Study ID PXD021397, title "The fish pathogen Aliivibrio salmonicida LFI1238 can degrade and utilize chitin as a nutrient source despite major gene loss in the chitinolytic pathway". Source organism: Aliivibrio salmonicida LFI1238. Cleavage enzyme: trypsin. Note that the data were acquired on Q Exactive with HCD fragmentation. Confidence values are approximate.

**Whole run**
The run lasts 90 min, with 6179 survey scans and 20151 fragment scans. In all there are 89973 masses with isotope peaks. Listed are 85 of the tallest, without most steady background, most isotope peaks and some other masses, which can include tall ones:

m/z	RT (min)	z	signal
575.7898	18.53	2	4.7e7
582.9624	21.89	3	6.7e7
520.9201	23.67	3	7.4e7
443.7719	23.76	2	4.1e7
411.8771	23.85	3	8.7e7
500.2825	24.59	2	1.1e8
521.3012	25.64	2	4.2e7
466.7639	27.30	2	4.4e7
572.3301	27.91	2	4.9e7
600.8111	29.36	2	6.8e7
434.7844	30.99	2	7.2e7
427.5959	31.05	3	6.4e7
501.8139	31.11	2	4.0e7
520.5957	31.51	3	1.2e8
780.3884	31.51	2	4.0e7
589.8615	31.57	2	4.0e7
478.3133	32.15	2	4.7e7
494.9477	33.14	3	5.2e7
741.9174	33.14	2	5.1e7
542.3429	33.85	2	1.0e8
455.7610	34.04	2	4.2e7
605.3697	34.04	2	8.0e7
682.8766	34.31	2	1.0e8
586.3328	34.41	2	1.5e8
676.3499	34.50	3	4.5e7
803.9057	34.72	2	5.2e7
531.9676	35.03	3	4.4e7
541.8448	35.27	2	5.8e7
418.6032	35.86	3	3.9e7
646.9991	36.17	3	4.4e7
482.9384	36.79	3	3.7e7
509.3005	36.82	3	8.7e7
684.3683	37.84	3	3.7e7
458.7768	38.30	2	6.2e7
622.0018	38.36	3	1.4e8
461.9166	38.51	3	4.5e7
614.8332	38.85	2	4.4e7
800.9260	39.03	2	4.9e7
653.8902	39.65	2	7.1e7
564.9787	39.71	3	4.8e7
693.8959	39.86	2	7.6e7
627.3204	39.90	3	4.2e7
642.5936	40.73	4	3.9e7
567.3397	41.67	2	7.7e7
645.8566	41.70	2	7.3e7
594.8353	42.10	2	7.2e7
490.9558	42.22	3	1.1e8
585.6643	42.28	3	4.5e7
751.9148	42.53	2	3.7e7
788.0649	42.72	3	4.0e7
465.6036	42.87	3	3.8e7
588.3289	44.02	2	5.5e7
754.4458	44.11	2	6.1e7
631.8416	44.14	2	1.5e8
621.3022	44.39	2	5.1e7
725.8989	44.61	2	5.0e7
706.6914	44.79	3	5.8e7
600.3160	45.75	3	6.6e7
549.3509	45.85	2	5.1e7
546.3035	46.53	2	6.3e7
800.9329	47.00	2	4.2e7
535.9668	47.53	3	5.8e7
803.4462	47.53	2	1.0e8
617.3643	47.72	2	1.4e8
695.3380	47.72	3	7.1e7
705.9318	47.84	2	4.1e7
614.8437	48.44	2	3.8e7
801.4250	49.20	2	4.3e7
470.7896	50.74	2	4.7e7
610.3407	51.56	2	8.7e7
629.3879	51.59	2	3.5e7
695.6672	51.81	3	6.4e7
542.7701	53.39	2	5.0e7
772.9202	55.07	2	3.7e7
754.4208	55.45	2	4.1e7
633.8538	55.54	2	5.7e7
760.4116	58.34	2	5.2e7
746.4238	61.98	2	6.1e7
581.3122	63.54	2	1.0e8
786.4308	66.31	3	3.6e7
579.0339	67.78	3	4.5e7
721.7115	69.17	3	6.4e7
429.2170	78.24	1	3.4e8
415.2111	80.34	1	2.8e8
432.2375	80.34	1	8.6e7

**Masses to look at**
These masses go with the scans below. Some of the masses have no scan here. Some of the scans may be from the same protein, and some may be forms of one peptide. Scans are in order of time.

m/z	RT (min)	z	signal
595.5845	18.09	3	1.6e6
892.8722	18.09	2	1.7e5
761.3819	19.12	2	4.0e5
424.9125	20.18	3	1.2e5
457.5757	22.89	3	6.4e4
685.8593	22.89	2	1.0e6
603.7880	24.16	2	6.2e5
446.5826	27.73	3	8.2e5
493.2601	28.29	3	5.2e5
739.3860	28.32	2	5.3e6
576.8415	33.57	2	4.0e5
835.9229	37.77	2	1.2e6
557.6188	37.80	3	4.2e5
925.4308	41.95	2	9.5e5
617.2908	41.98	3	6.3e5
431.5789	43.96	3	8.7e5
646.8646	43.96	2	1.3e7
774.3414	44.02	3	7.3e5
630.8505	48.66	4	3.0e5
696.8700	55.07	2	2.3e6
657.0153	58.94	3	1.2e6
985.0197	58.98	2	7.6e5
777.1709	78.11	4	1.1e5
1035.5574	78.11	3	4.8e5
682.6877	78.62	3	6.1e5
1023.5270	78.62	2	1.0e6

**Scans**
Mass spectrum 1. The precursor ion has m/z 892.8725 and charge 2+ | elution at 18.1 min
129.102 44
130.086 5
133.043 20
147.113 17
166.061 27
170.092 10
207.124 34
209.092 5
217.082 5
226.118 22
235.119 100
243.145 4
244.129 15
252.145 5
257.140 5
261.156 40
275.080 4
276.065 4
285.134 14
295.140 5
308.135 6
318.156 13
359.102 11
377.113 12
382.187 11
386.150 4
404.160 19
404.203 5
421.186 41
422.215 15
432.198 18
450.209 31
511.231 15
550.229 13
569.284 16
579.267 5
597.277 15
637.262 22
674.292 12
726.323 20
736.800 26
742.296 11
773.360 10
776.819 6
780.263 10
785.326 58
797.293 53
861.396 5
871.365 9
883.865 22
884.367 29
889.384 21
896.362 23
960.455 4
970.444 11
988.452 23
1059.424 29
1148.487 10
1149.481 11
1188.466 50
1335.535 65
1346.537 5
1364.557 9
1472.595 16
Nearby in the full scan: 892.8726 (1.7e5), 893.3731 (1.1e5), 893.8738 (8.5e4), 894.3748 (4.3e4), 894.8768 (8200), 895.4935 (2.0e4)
Peak labels:
  147.113 y1 +K
  261.156 y2 +N
  421.186 y3 +C(cam)
  550.229 y4 +E
  637.262 y5 +S
  797.293 y6 +C(cam)
  896.362 y7 +V
  1059.424 y8 +Y
  1188.466 y9 +E
  1335.535 y10 +F
  1472.595 y11 +H
  736.800 y11^2
  785.326 y12^2 +P
  450.209 b5
  597.277 b6 +F
  726.323 b7 +E
  889.384 b8 +Y
  988.452 b9 +V
  1148.487 b10 +C(cam)
  1364.557 b12 +SE
  129.102 y1-18
  130.086 y1-17
  243.145 y2-18
  244.129 y2-17
  404.160 y3-17
  780.263 y6-17
  776.819 y12-17^2
  295.140 b4-18
  432.198 b5-18
  579.267 b6-18
  871.365 b8-18
  970.444 b9-18
  1346.537 b12-18
  422.215 a5
  569.284 a6
  960.455 a9
  883.865 prec-18^2
  884.367 prec-17^2
  207.124 int PH-28
  217.082 int SE
  235.119 int PH
  257.140 int HF-28
  275.080 int C(cam)N
  285.134 int HF
  359.102 int C(cam)SE-18
  377.113 int C(cam)SE
  382.187 int PHF
  511.231 int PHFE
  674.292 int PHFEY
  773.360 int PHFEYV
  133.043 imm(C(cam))
  1149.481 b10 M+1
What it could be: {"GGTPHFEYVC(cam)SEC(cam)NK": "confident, 99%"}
Protein: 6,7-dimethyl-8-ribityllumazine synthase (ribH, B6EI99)

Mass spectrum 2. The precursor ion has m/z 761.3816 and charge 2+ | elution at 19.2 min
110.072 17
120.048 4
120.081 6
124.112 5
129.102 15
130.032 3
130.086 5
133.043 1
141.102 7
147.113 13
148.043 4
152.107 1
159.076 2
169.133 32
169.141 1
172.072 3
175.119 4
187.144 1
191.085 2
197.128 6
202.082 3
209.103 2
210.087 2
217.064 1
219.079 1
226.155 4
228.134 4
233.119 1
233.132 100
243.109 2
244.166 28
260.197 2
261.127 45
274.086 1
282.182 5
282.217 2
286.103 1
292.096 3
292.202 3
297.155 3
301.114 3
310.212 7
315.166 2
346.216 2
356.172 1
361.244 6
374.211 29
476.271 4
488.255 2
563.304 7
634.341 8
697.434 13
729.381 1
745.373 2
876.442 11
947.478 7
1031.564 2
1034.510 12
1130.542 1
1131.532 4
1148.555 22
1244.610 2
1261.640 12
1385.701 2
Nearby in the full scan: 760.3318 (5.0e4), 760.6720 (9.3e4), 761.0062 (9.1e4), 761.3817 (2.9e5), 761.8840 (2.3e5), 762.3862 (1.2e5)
Peak labels:
  147.113 y1 +K
  260.197 y2 +L
  361.244 y3 +T
  476.271 y4 +D
  563.304 y5 +S
  634.341 y6 +A
  876.442 y8 +NQ
  947.478 y9 +A
  1034.510 y10 +S
  1148.555 y11 +N
  1261.640 y12 +I
  261.127 b2 +M(ox)I
  374.211 b3 +I
  488.255 b4 +N
  129.102 y1-18
  130.086 y1-17
  745.373 y7-17
  1130.542 y11-18
  1131.532 y11-17
  1244.610 y12-17
  197.128 b2-64
  310.212 b3-64
  120.048 a1
  233.132 a2
  346.216 a3
  729.381 prec-64^2
  159.076 int SA
  202.082 int NS
  228.134 int IN
  243.109 int NQ
  297.155 int INS-18
  315.166 int INS
What it could be: {"M(ox)IINSANQASDTLK": "confident, 99%"}
Protein: Iron ion ABC transporter, periplasmic component (VSAL_p320_27, B6ET68)

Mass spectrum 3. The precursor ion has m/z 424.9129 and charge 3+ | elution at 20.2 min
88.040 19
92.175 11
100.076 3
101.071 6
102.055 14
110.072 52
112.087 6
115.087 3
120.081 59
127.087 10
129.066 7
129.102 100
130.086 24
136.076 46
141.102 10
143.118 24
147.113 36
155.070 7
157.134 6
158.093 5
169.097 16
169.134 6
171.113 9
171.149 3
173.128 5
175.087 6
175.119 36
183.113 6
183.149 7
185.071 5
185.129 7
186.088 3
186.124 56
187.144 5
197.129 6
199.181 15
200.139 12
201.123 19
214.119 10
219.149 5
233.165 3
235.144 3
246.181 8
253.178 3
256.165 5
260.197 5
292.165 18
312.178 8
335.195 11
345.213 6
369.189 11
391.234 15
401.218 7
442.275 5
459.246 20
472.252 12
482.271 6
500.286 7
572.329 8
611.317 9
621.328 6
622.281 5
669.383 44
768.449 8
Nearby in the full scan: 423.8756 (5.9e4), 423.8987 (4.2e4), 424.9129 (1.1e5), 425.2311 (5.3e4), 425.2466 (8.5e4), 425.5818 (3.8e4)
Peak labels:
  175.119 y1 +R
  312.178 y2 +H
  459.246 y3 +F
  572.329 y4 +L
  669.383 y5 +P
  335.195 y5^2
  768.449 y6 +V
  214.119 b2 +NV
  158.093 y1-17
  186.124 a2
  391.234 int VYK
  110.072 imm(H)
  112.087 imm(R-17)
  120.081 imm(F)
  136.076 imm(Y)
What it could be: {"NVYKVPLFHR": "confident, 99%"}
Protein: Iron ion ABC transporter, periplasmic component (VSAL_p320_27, B6ET68)

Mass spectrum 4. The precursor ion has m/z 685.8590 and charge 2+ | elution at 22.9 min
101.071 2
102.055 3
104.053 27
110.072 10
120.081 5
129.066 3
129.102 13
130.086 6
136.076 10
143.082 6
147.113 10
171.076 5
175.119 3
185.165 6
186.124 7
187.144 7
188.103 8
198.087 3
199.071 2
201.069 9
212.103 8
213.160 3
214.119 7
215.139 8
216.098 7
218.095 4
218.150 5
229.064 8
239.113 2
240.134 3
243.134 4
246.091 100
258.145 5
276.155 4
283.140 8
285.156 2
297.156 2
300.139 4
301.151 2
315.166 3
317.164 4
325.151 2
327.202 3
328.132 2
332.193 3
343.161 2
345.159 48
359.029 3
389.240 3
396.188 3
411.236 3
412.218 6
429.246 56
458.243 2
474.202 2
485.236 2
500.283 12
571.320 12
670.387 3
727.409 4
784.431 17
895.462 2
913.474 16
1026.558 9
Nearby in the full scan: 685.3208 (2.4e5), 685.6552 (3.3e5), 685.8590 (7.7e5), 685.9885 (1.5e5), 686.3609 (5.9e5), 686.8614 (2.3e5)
Peak labels:
  147.113 y1 +K
  218.150 y2 +A
  332.193 y3 +N
  429.246 y4 +P
  500.283 y5 +A
  571.320 y6 +A
  670.387 y7 +V
  727.409 y8 +G
  784.431 y9 +G
  913.474 y10 +E
  1026.558 y11 +I
  246.091 b2 +MN
  345.159 b3 +V
  458.243 b4 +I
  129.102 y1-18
  130.086 y1-17
  315.166 y3-17
  411.236 y4-18
  412.218 y4-17
  895.462 y10-18
  229.064 b2-17
  328.132 b3-17
  218.095 a2
  317.164 a3
  143.082 int AA
  185.165 int VI-28
  186.124 int NV-28
  212.103 int PN
  213.160 int VI
  214.119 int NV
  215.139 int IE-28
  240.134 int AAP
  243.134 int IE
  283.140 int APN
  285.156 int GGVA
  327.202 int NVI
  343.161 int EGGV
  102.055 imm(E)
  104.053 imm(M)
What it could be: {"MNVIEGGVAAPNAK": "confident, 99%"}
Protein: 6,7-dimethyl-8-ribityllumazine synthase (ribH, B6EI99)

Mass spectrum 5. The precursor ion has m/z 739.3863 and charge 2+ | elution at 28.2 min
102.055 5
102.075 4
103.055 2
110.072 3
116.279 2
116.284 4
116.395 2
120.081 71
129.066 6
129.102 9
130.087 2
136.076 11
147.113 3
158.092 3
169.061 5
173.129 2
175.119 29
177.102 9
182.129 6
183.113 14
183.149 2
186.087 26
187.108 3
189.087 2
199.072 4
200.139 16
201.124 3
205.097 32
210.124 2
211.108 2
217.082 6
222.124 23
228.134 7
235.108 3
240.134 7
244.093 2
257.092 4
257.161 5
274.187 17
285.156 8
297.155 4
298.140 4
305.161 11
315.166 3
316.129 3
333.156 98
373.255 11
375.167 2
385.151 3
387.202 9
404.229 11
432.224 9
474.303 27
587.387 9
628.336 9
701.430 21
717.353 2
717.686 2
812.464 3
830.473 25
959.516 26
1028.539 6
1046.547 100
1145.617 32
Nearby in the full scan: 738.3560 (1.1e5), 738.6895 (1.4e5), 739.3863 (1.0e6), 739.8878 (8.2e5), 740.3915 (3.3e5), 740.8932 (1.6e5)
Peak labels:
  175.119 y1 +R
  274.187 y2 +V
  373.255 y3 +V
  474.303 y4 +T
  587.387 y5 +I
  701.430 y6 +N
  830.473 y7 +E
  959.516 y8 +E
  1046.547 y9 +S
  1145.617 y10 +V
  205.097 b2 +FG
  333.156 b3 +Q
  432.224 b4 +V
  158.092 y1-17
  257.161 y2-17
  812.464 y7-18
  1028.539 y9-18
  628.336 y11-18^2
  316.129 b3-17
  177.102 a2
  305.161 a3
  404.229 a4
  173.129 int TV-28
  183.113 int TV-18
  186.087 int GQ
  187.108 int VS
  189.087 int SE-28
  199.072 int SE-18
  200.139 int QV-28
  201.124 int TV
  217.082 int SE
  228.134 int QV
  244.093 int EN
  285.156 int GQV
  297.155 int QVS-18
  315.166 int QVS
  102.055 imm(E)
  120.081 imm(F)
What it could be: {"FGQVSEENITVVR": "confident, 99%"}
Protein: 6,7-dimethyl-8-ribityllumazine synthase (ribH, B6EI99)

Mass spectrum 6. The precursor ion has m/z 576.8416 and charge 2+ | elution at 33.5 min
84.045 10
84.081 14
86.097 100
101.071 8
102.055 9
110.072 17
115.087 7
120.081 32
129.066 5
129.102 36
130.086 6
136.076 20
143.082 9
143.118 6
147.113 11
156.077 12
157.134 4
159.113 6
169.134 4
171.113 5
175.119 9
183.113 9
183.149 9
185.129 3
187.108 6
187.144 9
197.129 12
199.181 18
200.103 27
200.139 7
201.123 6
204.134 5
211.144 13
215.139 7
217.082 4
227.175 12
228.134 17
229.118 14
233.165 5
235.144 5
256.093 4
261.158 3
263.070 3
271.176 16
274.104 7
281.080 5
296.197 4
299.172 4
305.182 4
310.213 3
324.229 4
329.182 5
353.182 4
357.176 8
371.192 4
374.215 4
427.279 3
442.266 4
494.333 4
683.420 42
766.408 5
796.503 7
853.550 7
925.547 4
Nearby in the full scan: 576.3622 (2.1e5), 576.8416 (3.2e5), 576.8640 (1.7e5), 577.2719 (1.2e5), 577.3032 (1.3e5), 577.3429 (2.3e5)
Peak labels:
  175.119 y1 +R
  374.215 y3 +AQ
  683.420 y6 +PLV
  796.503 y7 +L
  925.547 y8 +E
  129.066 b2 +GA
  228.134 b3 +V
  357.176 b4 +E
  101.071 a2
  200.139 a3
  329.182 a4
  299.172 int VAQ
  310.213 int PLV
  324.229 int LPL
  84.045 imm(E-18)
  86.097 imm(L/I)
  102.055 imm(E)
What it could be: {"GAVELPLVAQR": "confident, 99%"}
Protein: 6,7-dimethyl-8-ribityllumazine synthase (ribH, B6EI99)

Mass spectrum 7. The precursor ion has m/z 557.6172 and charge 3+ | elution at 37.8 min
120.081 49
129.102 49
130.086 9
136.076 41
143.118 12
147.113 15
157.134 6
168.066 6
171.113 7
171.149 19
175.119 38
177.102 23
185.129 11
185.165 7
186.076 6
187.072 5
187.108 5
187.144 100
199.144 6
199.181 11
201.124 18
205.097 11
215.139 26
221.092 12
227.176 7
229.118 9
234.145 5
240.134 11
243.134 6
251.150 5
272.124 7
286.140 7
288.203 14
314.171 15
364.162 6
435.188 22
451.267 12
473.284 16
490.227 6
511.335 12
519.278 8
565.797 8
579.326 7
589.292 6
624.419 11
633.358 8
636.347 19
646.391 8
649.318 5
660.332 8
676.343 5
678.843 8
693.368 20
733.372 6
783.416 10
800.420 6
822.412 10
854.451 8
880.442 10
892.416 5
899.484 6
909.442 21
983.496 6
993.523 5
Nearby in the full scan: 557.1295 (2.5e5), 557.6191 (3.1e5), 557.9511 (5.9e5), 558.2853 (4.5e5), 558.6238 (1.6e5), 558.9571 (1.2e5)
Peak labels:
  175.119 y1 +R
  288.203 y2 +I
  451.267 y3 +Y
  579.326 y4 +Q
  693.368 y5 +N
  822.412 y6 +E
  909.442 y7 +S
  215.139 b2 +TI
  649.318 b6
  676.343 y5-17
  892.416 y7-17
  187.144 a2
  272.124 int GVD
  435.188 int YGVD
  136.076 imm(Y)
What it could be: {"TIYGVDISENQYIR": "confident, 99%"}
Protein: Iron ion ABC transporter, periplasmic component (VSAL_p320_27, B6ET68)

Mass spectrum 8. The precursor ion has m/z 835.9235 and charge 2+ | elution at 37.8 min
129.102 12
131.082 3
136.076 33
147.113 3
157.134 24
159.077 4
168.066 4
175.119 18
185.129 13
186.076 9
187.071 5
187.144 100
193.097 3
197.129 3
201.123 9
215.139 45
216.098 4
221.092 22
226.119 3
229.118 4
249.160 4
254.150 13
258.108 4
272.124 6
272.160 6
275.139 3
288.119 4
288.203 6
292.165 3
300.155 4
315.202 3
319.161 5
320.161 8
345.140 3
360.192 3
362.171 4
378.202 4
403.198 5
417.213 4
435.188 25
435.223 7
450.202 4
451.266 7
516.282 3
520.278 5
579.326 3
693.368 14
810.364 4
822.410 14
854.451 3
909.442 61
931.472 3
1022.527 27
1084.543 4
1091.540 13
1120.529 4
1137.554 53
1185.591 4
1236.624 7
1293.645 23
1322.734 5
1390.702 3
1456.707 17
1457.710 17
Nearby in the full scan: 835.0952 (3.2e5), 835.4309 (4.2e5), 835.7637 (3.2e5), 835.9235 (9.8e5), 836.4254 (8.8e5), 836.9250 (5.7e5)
The same neutral mass as scan 7, in a different charge state and at about the same time. Shared peaks include scan 7's b2, y1, y2, y3, y4, y5, y6 and y7.
Peak labels:
  175.119 y1 +R
  288.203 y2 +I
  451.266 y3 +Y
  579.326 y4 +Q
  693.368 y5 +N
  822.410 y6 +E
  909.442 y7 +S
  1022.527 y8 +I
  1137.554 y9 +D
  1236.624 y10 +V
  1293.645 y11 +G
  1456.707 y12 +Y
  215.139 b2 +TI
  378.202 b3 +Y
  435.223 b4 +G
  1120.529 y9-17
  197.129 b2-18
  360.192 b3-18
  417.213 b4-18
  516.282 b5-18
  187.144 a2
  193.097 int YG-28
  201.123 int IS
  221.092 int YG
  229.118 int DI
  272.124 int GVD
  320.161 int YGV
  435.188 int YGVD
  136.076 imm(Y)
  1457.710 y12 M+1
What it could be: {"TIYGVDISENQYIR": "confident, 99%"}
Protein: Iron ion ABC transporter, periplasmic component (VSAL_p320_27, B6ET68)
Another precursor seems to contribute: ALSAGELTADLAGNKPALTTSAMGDK, 3+, precursor 835.10. Ions: y1 147.113, b2 185.129, b3 272.160, y3 319.161, y4 450.202, y8 810.364, y11 1091.540, y14 1390.702

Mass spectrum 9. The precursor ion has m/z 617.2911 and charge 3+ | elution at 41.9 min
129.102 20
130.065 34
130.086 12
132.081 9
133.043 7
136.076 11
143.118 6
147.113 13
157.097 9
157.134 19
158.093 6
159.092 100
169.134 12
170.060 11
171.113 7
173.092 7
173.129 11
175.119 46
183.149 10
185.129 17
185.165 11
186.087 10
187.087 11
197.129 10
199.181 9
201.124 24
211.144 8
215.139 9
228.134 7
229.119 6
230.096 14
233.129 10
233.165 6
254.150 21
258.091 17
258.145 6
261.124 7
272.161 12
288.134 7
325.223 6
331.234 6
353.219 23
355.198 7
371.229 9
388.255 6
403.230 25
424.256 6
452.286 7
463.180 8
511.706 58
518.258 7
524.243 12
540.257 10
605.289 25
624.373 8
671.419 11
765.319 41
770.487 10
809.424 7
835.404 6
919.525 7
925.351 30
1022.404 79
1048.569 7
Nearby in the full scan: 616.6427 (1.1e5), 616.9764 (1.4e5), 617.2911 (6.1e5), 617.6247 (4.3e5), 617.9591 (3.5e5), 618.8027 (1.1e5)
Peak labels:
  175.119 y1 +R
  403.230 y3 +LD
  518.258 y4 +D
  605.289 y5 +S
  765.319 y6 +C(cam)
  925.351 y7 +C(cam)
  463.180 y7^2
  1022.404 y8 +P
  511.706 y8^2
  157.097 b2 +VG
  371.229 b4 +LT
  158.093 y1-17
  353.219 b4-18
  452.286 b5-18
  624.373 b7-18
  129.102 a2
  143.118 int GL-28
  171.113 int GL
  173.092 int AT
  173.129 int TV-28
  197.129 int LT-18
  201.124 int TV
  215.139 int LT
  229.119 int DL
  230.096 int PC(cam)-28
  254.150 int GLT-18
  258.091 int PC(cam)
  272.161 int GLT
  288.134 int TW
  133.043 imm(C(cam))
  159.092 imm(W)
What it could be: {"VGLTVATWPC(cam)C(cam)SDLDR": "confident, 99%"}
Protein: Iron ion ABC transporter, periplasmic component (VSAL_p320_27, B6ET68)

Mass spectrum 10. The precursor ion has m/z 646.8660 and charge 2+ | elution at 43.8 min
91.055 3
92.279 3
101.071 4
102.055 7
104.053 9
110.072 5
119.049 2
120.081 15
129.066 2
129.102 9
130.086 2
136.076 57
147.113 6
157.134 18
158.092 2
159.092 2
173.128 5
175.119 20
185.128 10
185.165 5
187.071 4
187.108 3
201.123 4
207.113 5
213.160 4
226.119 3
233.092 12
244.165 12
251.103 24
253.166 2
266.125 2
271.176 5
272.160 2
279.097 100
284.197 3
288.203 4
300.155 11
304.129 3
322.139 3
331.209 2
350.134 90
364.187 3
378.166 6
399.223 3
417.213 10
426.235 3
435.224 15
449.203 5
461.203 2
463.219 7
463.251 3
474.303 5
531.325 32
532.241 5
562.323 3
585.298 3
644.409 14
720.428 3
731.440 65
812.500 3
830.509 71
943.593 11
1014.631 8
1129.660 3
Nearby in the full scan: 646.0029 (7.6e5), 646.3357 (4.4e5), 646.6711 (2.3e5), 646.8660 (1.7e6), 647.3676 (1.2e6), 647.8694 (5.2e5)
Peak labels:
  175.119 y1 +R
  288.203 y2 +I
  474.303 y4 +SV
  531.325 y5 +G
  644.409 y6 +L
  731.440 y7 +S
  830.509 y8 +V
  943.593 y9 +I
  1014.631 y10 +A
  1129.660 y11 +D
  279.097 b2 +YD
  350.134 b3 +A
  463.219 b4 +I
  158.092 y1-17
  271.176 y2-17
  812.500 y8-18
  251.103 a2
  322.139 a3
  435.224 a4
  157.134 int AI-28
  173.128 int SL-28
  185.128 int AI
  185.165 int IV-28
  187.071 int DA
  187.108 int VS
  201.123 int SL
  213.160 int IV
  284.197 int AIV
  300.155 int DAI
  399.223 int DAIV
  136.076 imm(Y)
What it could be: {"YDAIVSLGSVIR": "confident, 99%"}
Protein: 6,7-dimethyl-8-ribityllumazine synthase (ribH, B6EI99)

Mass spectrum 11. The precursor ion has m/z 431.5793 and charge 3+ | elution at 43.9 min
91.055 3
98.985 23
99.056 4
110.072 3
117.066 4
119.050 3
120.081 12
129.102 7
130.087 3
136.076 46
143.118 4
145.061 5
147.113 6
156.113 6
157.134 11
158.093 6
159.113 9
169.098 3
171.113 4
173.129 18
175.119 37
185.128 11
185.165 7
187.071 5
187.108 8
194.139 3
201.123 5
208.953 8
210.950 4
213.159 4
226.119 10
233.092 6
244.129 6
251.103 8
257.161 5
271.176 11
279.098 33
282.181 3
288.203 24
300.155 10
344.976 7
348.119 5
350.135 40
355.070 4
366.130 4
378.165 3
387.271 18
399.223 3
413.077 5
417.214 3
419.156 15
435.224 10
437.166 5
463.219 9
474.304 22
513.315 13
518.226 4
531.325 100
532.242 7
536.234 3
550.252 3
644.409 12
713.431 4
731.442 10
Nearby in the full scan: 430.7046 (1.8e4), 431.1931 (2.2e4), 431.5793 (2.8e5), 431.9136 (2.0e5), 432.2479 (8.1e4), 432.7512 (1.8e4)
Same neutral mass as scan 10, in a different charge state and at about the same time. The peaks in common include that scan's b3, b4, y1, y2, y4, y5, y6 and y7.
Peak labels:
  175.119 y1 +R
  288.203 y2 +I
  387.271 y3 +V
  194.139 y3^2
  474.304 y4 +S
  531.325 y5 +G
  644.409 y6 +L
  731.442 y7 +S
  279.098 b2 +YD
  350.135 b3 +A
  463.219 b4 +I
  158.093 y1-17
  271.176 y2-17
  513.315 y5-18
  257.161 y5-18^2
  713.431 y7-18
  251.103 a2
  435.224 a4
  117.066 int GS-28
  143.118 int LG-28
  145.061 int GS
  157.134 int AI-28
  159.113 int VS-28
  169.098 int VS-18
  171.113 int LG
  173.129 int SL-28
  185.128 int AI
  185.165 int IV-28
  187.071 int DA
  187.108 int VS
  201.123 int SL
  213.159 int IV
  226.119 int GSV-18
  244.129 int GSV
  300.155 int DAI
  399.223 int DAIV
  136.076 imm(Y)
What it could be: {"YDAIVSLGSVIR": "confident, 99%"}
Protein: 6,7-dimethyl-8-ribityllumazine synthase (ribH, B6EI99)

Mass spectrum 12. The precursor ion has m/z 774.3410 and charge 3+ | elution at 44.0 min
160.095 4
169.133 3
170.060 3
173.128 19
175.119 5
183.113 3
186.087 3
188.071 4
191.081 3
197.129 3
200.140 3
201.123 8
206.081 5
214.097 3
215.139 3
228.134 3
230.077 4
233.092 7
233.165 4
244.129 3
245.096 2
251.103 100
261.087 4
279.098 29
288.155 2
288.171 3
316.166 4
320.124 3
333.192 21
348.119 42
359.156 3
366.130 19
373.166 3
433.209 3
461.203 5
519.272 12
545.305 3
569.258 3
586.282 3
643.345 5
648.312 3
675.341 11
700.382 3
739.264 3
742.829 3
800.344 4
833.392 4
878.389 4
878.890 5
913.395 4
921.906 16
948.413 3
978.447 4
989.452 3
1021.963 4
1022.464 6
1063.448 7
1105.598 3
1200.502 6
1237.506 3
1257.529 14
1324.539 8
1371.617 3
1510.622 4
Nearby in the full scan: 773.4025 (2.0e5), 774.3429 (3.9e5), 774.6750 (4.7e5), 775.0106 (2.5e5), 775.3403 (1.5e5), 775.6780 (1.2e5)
Peak labels:
  333.192 y2 +WK
  519.272 y3 +W
  648.312 y4 +E
  833.392 y6 +NA
  948.413 y7 +D
  1063.448 y8 +D
  1200.502 y9 +H
  1257.529 y10 +G
  742.829 y12^2 +NL
  800.344 y13^2 +D
  878.389 y15^2 +GV
  921.906 y16^2 +S
  978.447 y17^2 +I
  1021.963 y18^2 +S
  279.098 b2 +DY
  366.130 b3 +S
  316.166 y2-17
  913.395 y16-17^2
  261.087 b2-18
  348.119 b3-18
  461.203 b4-18
  251.103 a2
  173.128 int SI-28
  183.113 int SI-18
  186.087 int NA
  200.140 int NL-28
  201.123 int SI
  228.134 int NL
  230.077 int DN
  244.129 int SGV
  288.155 int SIS
  359.156 int SGVD
  373.166 int WW
  878.890 y15^2 M+1
  1022.464 y18^2 M+1
What it could be: {"DYSISGVDNLGHDDNAEWWK": "confident, 99%"}
Protein: Iron ion ABC transporter, periplasmic component (VSAL_p320_27, B6ET68)

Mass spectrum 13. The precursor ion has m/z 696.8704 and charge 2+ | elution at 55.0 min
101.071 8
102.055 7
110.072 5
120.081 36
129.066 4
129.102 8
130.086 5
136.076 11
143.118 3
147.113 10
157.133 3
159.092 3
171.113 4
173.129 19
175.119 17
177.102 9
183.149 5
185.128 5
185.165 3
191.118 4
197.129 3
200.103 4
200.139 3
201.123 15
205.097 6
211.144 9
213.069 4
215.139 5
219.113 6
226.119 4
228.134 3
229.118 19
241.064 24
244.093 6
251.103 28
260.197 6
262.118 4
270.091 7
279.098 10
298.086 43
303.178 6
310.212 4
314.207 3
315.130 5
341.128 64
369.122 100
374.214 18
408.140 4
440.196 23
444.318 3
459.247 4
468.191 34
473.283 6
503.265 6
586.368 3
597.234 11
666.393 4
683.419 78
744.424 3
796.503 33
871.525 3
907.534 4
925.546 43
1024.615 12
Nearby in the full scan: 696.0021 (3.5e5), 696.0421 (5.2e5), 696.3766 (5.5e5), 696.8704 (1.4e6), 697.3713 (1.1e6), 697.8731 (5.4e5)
Compared with scan 6, this peptide measures about 240.06 Da heavier. Recurring here: scan 6's y1, y3, y6, y7 and y8. Moved by the same mass: scan 6's b2 to 369.122 (b4 here), b3 to 468.191 (b5 here), b4 to 597.234 (b6 here).
Peak labels:
  175.119 y1 +R
  303.178 y2 +Q
  374.214 y3 +A
  473.283 y4 +V
  586.368 y5 +L
  683.419 y6 +P
  796.503 y7 +L
  925.546 y8 +E
  1024.615 y9 +V
  241.064 b2 +C(pyrocam)P
  298.086 b3 +G
  369.122 b4 +A
  468.191 b5 +V
  597.234 b6 +E
  666.393 y6-17
  907.534 y8-18
  213.069 a2
  270.091 a3
  341.128 a4
  440.196 a5
  129.066 int GA
  143.118 int AV-28
  171.113 int AV
  183.149 int LP-28
  200.103 int AQ
  201.123 int VE-28
  211.144 int LP
  226.119 int PGA
  228.134 int GAV
  229.118 int VE
  310.212 int PLV
  101.071 imm(Q)
  102.055 imm(E)
What it could be: {"C(pyrocam)PGAVELPLVAQR": "likely, 75%", "none of these": "unlikely, 25%"}
Protein: 6,7-dimethyl-8-ribityllumazine synthase (ribH, B6EI99), if the peptide is right

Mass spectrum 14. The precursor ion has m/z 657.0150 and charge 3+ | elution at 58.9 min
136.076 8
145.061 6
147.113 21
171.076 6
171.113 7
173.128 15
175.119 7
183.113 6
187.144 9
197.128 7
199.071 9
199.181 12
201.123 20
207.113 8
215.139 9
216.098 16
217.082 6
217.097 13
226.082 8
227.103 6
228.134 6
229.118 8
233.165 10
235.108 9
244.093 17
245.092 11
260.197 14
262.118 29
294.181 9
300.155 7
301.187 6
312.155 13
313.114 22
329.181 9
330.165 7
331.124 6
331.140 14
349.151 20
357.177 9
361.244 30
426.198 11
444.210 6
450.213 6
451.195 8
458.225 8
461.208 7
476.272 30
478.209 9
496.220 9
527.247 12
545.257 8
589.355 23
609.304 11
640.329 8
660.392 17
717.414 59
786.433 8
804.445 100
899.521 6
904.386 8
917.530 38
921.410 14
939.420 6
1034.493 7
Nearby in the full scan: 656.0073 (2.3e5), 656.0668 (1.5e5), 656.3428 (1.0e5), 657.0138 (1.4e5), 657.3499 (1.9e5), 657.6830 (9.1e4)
Peak labels:
  147.113 y1 +K
  260.197 y2 +L
  361.244 y3 +T
  476.272 y4 +D
  589.355 y5 +I
  660.392 y6 +A
  717.414 y7 +G
  804.445 y8 +S
  917.530 y9 +L
  262.118 b2 +FN
  349.151 b3 +S
  496.220 b4 +F
  609.304 b5 +I
  939.420 b8 +NES
  786.433 y8-18
  899.521 y9-18
  245.092 b2-17
  331.140 b3-18
  478.209 b4-18
  921.410 b8-18
  1034.493 b9-18
  145.061 int SG
  173.128 int SL-28
  183.113 int SL-18
  187.144 int TL-28
  197.128 int TL-18
  199.071 int ES-18
  201.123 int SL
  207.113 int SF-28
  215.139 int TL
  216.098 int SGA
  217.082 int ES
  217.097 int SF-18
  226.082 int NE-18
  228.134 int IN
  229.118 int ID
  235.108 int SF
  244.093 int NE
  300.155 int AID
  312.155 int ESL-18
  313.114 int NES-18
  329.181 int LSGA
  330.165 int ESL
  331.124 int NES
  357.177 int INE
  444.210 int INES
What it could be: {"FNSFINESLLSGAIDTLK": "confident, 99%"}
Protein: 6,7-dimethyl-8-ribityllumazine synthase (ribH, B6EI99)

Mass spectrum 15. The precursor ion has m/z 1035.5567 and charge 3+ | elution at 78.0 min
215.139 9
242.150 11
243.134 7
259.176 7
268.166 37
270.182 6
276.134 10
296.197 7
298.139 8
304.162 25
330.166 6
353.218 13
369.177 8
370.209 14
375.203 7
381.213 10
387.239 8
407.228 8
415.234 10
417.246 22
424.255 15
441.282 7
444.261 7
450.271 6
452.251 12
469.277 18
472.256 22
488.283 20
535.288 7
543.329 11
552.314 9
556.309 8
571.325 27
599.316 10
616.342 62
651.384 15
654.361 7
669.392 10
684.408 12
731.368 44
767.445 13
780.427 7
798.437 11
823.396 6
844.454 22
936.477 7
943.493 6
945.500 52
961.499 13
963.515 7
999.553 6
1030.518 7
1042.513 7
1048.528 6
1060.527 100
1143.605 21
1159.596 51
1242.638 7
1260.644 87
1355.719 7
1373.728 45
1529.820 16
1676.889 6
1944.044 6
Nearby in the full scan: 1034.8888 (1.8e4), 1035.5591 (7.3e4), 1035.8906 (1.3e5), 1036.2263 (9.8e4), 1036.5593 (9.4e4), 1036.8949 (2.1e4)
Peak labels:
  304.162 y2 +ER
  417.246 y3 +I
  488.283 y4 +A
  616.342 y5 +Q
  731.368 y6 +D
  844.454 y7 +I
  945.500 y8 +T
  1060.527 y9 +D
  1159.596 y10 +V
  1260.644 y11 +T
  1373.728 y12 +L
  1529.820 y14 +GV
  1676.889 y15 +F
  1944.044 y18 +PVA
  242.150 b3 +GLA
  370.209 b4 +Q
  469.277 b5 +V
  556.309 b6 +S
  669.392 b7 +L
  798.437 b8 +E
  961.499 b9 +Y
  1048.528 b10 +S
  599.316 y5-17
  1042.513 y9-18
  1242.638 y11-18
  1355.719 y12-18
  963.515 y18-18^2
  452.251 b5-17
  651.384 b7-18
  780.427 b8-18
  943.493 b9-18
  1030.518 b10-18
  1143.605 b11-18
  441.282 a5
  215.139 int LT
  243.134 int LE
  268.166 int PVA
  270.182 int GVL
  276.134 int AFG
  330.166 int SLE
  375.203 int VAFG
  415.234 int PVAF
  472.256 int PVAFG
  571.325 int PVAFGV
What it could be: {"GLAQVSLEYSIPVAFGVLTVDTIDQAIER": "confident, 99%"}
Protein: 6,7-dimethyl-8-ribityllumazine synthase (ribH, B6EI99)

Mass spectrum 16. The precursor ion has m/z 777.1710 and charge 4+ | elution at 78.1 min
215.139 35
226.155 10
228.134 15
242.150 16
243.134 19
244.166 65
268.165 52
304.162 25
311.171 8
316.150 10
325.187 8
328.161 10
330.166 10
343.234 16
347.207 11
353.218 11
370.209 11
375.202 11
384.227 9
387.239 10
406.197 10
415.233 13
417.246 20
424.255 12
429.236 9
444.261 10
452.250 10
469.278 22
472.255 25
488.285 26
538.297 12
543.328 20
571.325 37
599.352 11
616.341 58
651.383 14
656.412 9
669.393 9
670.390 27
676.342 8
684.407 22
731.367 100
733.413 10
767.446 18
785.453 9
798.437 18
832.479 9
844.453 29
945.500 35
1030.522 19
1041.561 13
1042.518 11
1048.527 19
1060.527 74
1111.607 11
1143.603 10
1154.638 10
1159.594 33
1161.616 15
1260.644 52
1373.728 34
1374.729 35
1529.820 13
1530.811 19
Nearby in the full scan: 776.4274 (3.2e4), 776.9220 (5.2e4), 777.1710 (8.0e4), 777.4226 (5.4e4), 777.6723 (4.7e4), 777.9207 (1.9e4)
Peak labels:
  304.162 y2 +ER
  417.246 y3 +I
  488.285 y4 +A
  616.341 y5 +Q
  731.367 y6 +D
  844.453 y7 +I
  945.500 y8 +T
  1060.527 y9 +D
  1159.594 y10 +V
  1260.644 y11 +T
  1373.728 y12 +L
  1529.820 y14 +GV
  242.150 b3 +GLA
  370.209 b4 +Q
  469.278 b5 +V
  669.393 b7 +SL
  798.437 b8 +E
  1048.527 b10 +YS
  1161.616 b11 +I
  1042.518 y9-18
  452.250 b5-17
  538.297 b6-18
  651.383 b7-18
  1030.522 b10-18
  1143.603 b11-18
  215.139 int LT
  228.134 int QV
  243.134 int LE
  268.165 int PVA
  316.150 int TVD
  330.166 int SLE
  375.202 int VAFG
  406.197 int LEY
  415.233 int PVAF
  429.236 int VSLE
  472.255 int PVAFG
  571.325 int PVAFGV
  670.390 b7 M+1
  1374.729 y12 M+1
  1530.811 y14 M+1
What it could be: {"GLAQVSLEYSIPVAFGVLTVDTIDQAIER selected as M+1": "confident, 99%"}
Protein: 6,7-dimethyl-8-ribityllumazine synthase (ribH, B6EI99)

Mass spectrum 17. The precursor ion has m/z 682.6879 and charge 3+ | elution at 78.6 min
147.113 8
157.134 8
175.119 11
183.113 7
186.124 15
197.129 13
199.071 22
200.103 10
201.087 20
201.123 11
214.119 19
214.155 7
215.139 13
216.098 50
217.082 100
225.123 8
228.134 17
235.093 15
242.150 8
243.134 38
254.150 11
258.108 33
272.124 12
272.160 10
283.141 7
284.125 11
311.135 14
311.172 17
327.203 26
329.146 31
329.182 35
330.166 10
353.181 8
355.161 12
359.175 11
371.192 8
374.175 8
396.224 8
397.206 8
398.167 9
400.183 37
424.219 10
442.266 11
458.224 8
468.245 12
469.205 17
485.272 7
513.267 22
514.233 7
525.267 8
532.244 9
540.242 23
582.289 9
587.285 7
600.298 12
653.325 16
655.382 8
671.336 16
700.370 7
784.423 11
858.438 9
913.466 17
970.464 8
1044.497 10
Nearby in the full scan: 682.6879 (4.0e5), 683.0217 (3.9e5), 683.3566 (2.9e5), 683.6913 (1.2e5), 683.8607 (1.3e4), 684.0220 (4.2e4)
Peak labels:
  235.093 y2 +ES
  258.108 b3 +GAE
  329.146 b4 +A
  400.183 b5 +A
  513.267 b6 +L
  600.298 b7 +S
  671.336 b8 +A
  784.423 b9 +L
  913.466 b10 +E
  1044.497 b11 +M
  217.082 y2-18
  330.166 y3-18
  458.224 y4-18
  311.135 b4-18
  582.289 b7-18
  653.325 b8-18
  485.272 a6
  254.150 int ALS-18
  272.124 int AEA
  272.160 int ALS
  311.172 int LSQ-18
  327.203 int INV
  329.182 int LSQ
  353.181 int QIE-18
  359.175 int MIN
  371.192 int QIE
  374.175 int LEM
  442.266 int LSQI
What it could be: {"GAEAALSALEMINVLSQIES": "confident, 99%"}
Protein: 6,7-dimethyl-8-ribityllumazine synthase (ribH, B6EI99)

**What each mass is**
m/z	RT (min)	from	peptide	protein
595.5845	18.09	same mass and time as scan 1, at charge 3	GGTPHFEYVC(cam)SEC(cam)NK	ribH
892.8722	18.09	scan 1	GGTPHFEYVC(cam)SEC(cam)NK	ribH
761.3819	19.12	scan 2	M(ox)IINSANQASDTLK	Iron ion ABC transporter, periplasmic component (B6ET68)
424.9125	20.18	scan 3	NVYKVPLFHR	Iron ion ABC transporter, periplasmic component (B6ET68)
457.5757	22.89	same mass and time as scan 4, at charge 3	MNVIEGGVAAPNAK	ribH
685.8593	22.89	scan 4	MNVIEGGVAAPNAK	ribH
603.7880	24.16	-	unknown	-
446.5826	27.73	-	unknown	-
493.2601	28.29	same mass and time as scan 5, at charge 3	FGQVSEENITVVR	ribH
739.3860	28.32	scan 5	FGQVSEENITVVR	ribH
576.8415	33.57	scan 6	GAVELPLVAQR	ribH
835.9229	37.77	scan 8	TIYGVDISENQYIR	Iron ion ABC transporter, periplasmic component (B6ET68)
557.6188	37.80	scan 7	TIYGVDISENQYIR	Iron ion ABC transporter, periplasmic component (B6ET68)
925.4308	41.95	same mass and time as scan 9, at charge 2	VGLTVATWPC(cam)C(cam)SDLDR	Iron ion ABC transporter, periplasmic component (B6ET68)
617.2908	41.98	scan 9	VGLTVATWPC(cam)C(cam)SDLDR	Iron ion ABC transporter, periplasmic component (B6ET68)
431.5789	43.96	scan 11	YDAIVSLGSVIR	ribH
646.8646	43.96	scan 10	YDAIVSLGSVIR	ribH
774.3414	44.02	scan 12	DYSISGVDNLGHDDNAEWWK	Iron ion ABC transporter, periplasmic component (B6ET68)
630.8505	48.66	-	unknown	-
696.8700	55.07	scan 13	C(pyrocam)PGAVELPLVAQR (uncertain)	ribH, if the peptide is right
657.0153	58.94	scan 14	FNSFINESLLSGAIDTLK	ribH
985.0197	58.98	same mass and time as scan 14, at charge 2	FNSFINESLLSGAIDTLK	ribH
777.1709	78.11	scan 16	GLAQVSLEYSIPVAFGVLTVDTIDQAIER selected as M+1	ribH
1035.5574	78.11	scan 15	GLAQVSLEYSIPVAFGVLTVDTIDQAIER	ribH
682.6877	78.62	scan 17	GAEAALSALEMINVLSQIES	ribH
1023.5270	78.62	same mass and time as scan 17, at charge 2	GAEAALSALEMINVLSQIES	ribH

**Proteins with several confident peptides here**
- Scans 1, 4, 5, 6, 10, 11, 14, 15, 16 and 17: 8 peptides of 6,7-dimethyl-8-ribityllumazine synthase (ribH, B6EI99). These scans cover residues 1-14, 22-39, 41-53, 56-66, 73-128 and 137-156 of its 156 residues. Scan 13 may belong here too.
- Scans 2, 3, 7, 8, 9 and 12: 5 peptides of Iron ion ABC transporter, periplasmic component (VSAL_p320_27, B6ET68). These scans cover residues 129-144, 163-176, 209-228, 273-282 and 320-333 of its 354 residues.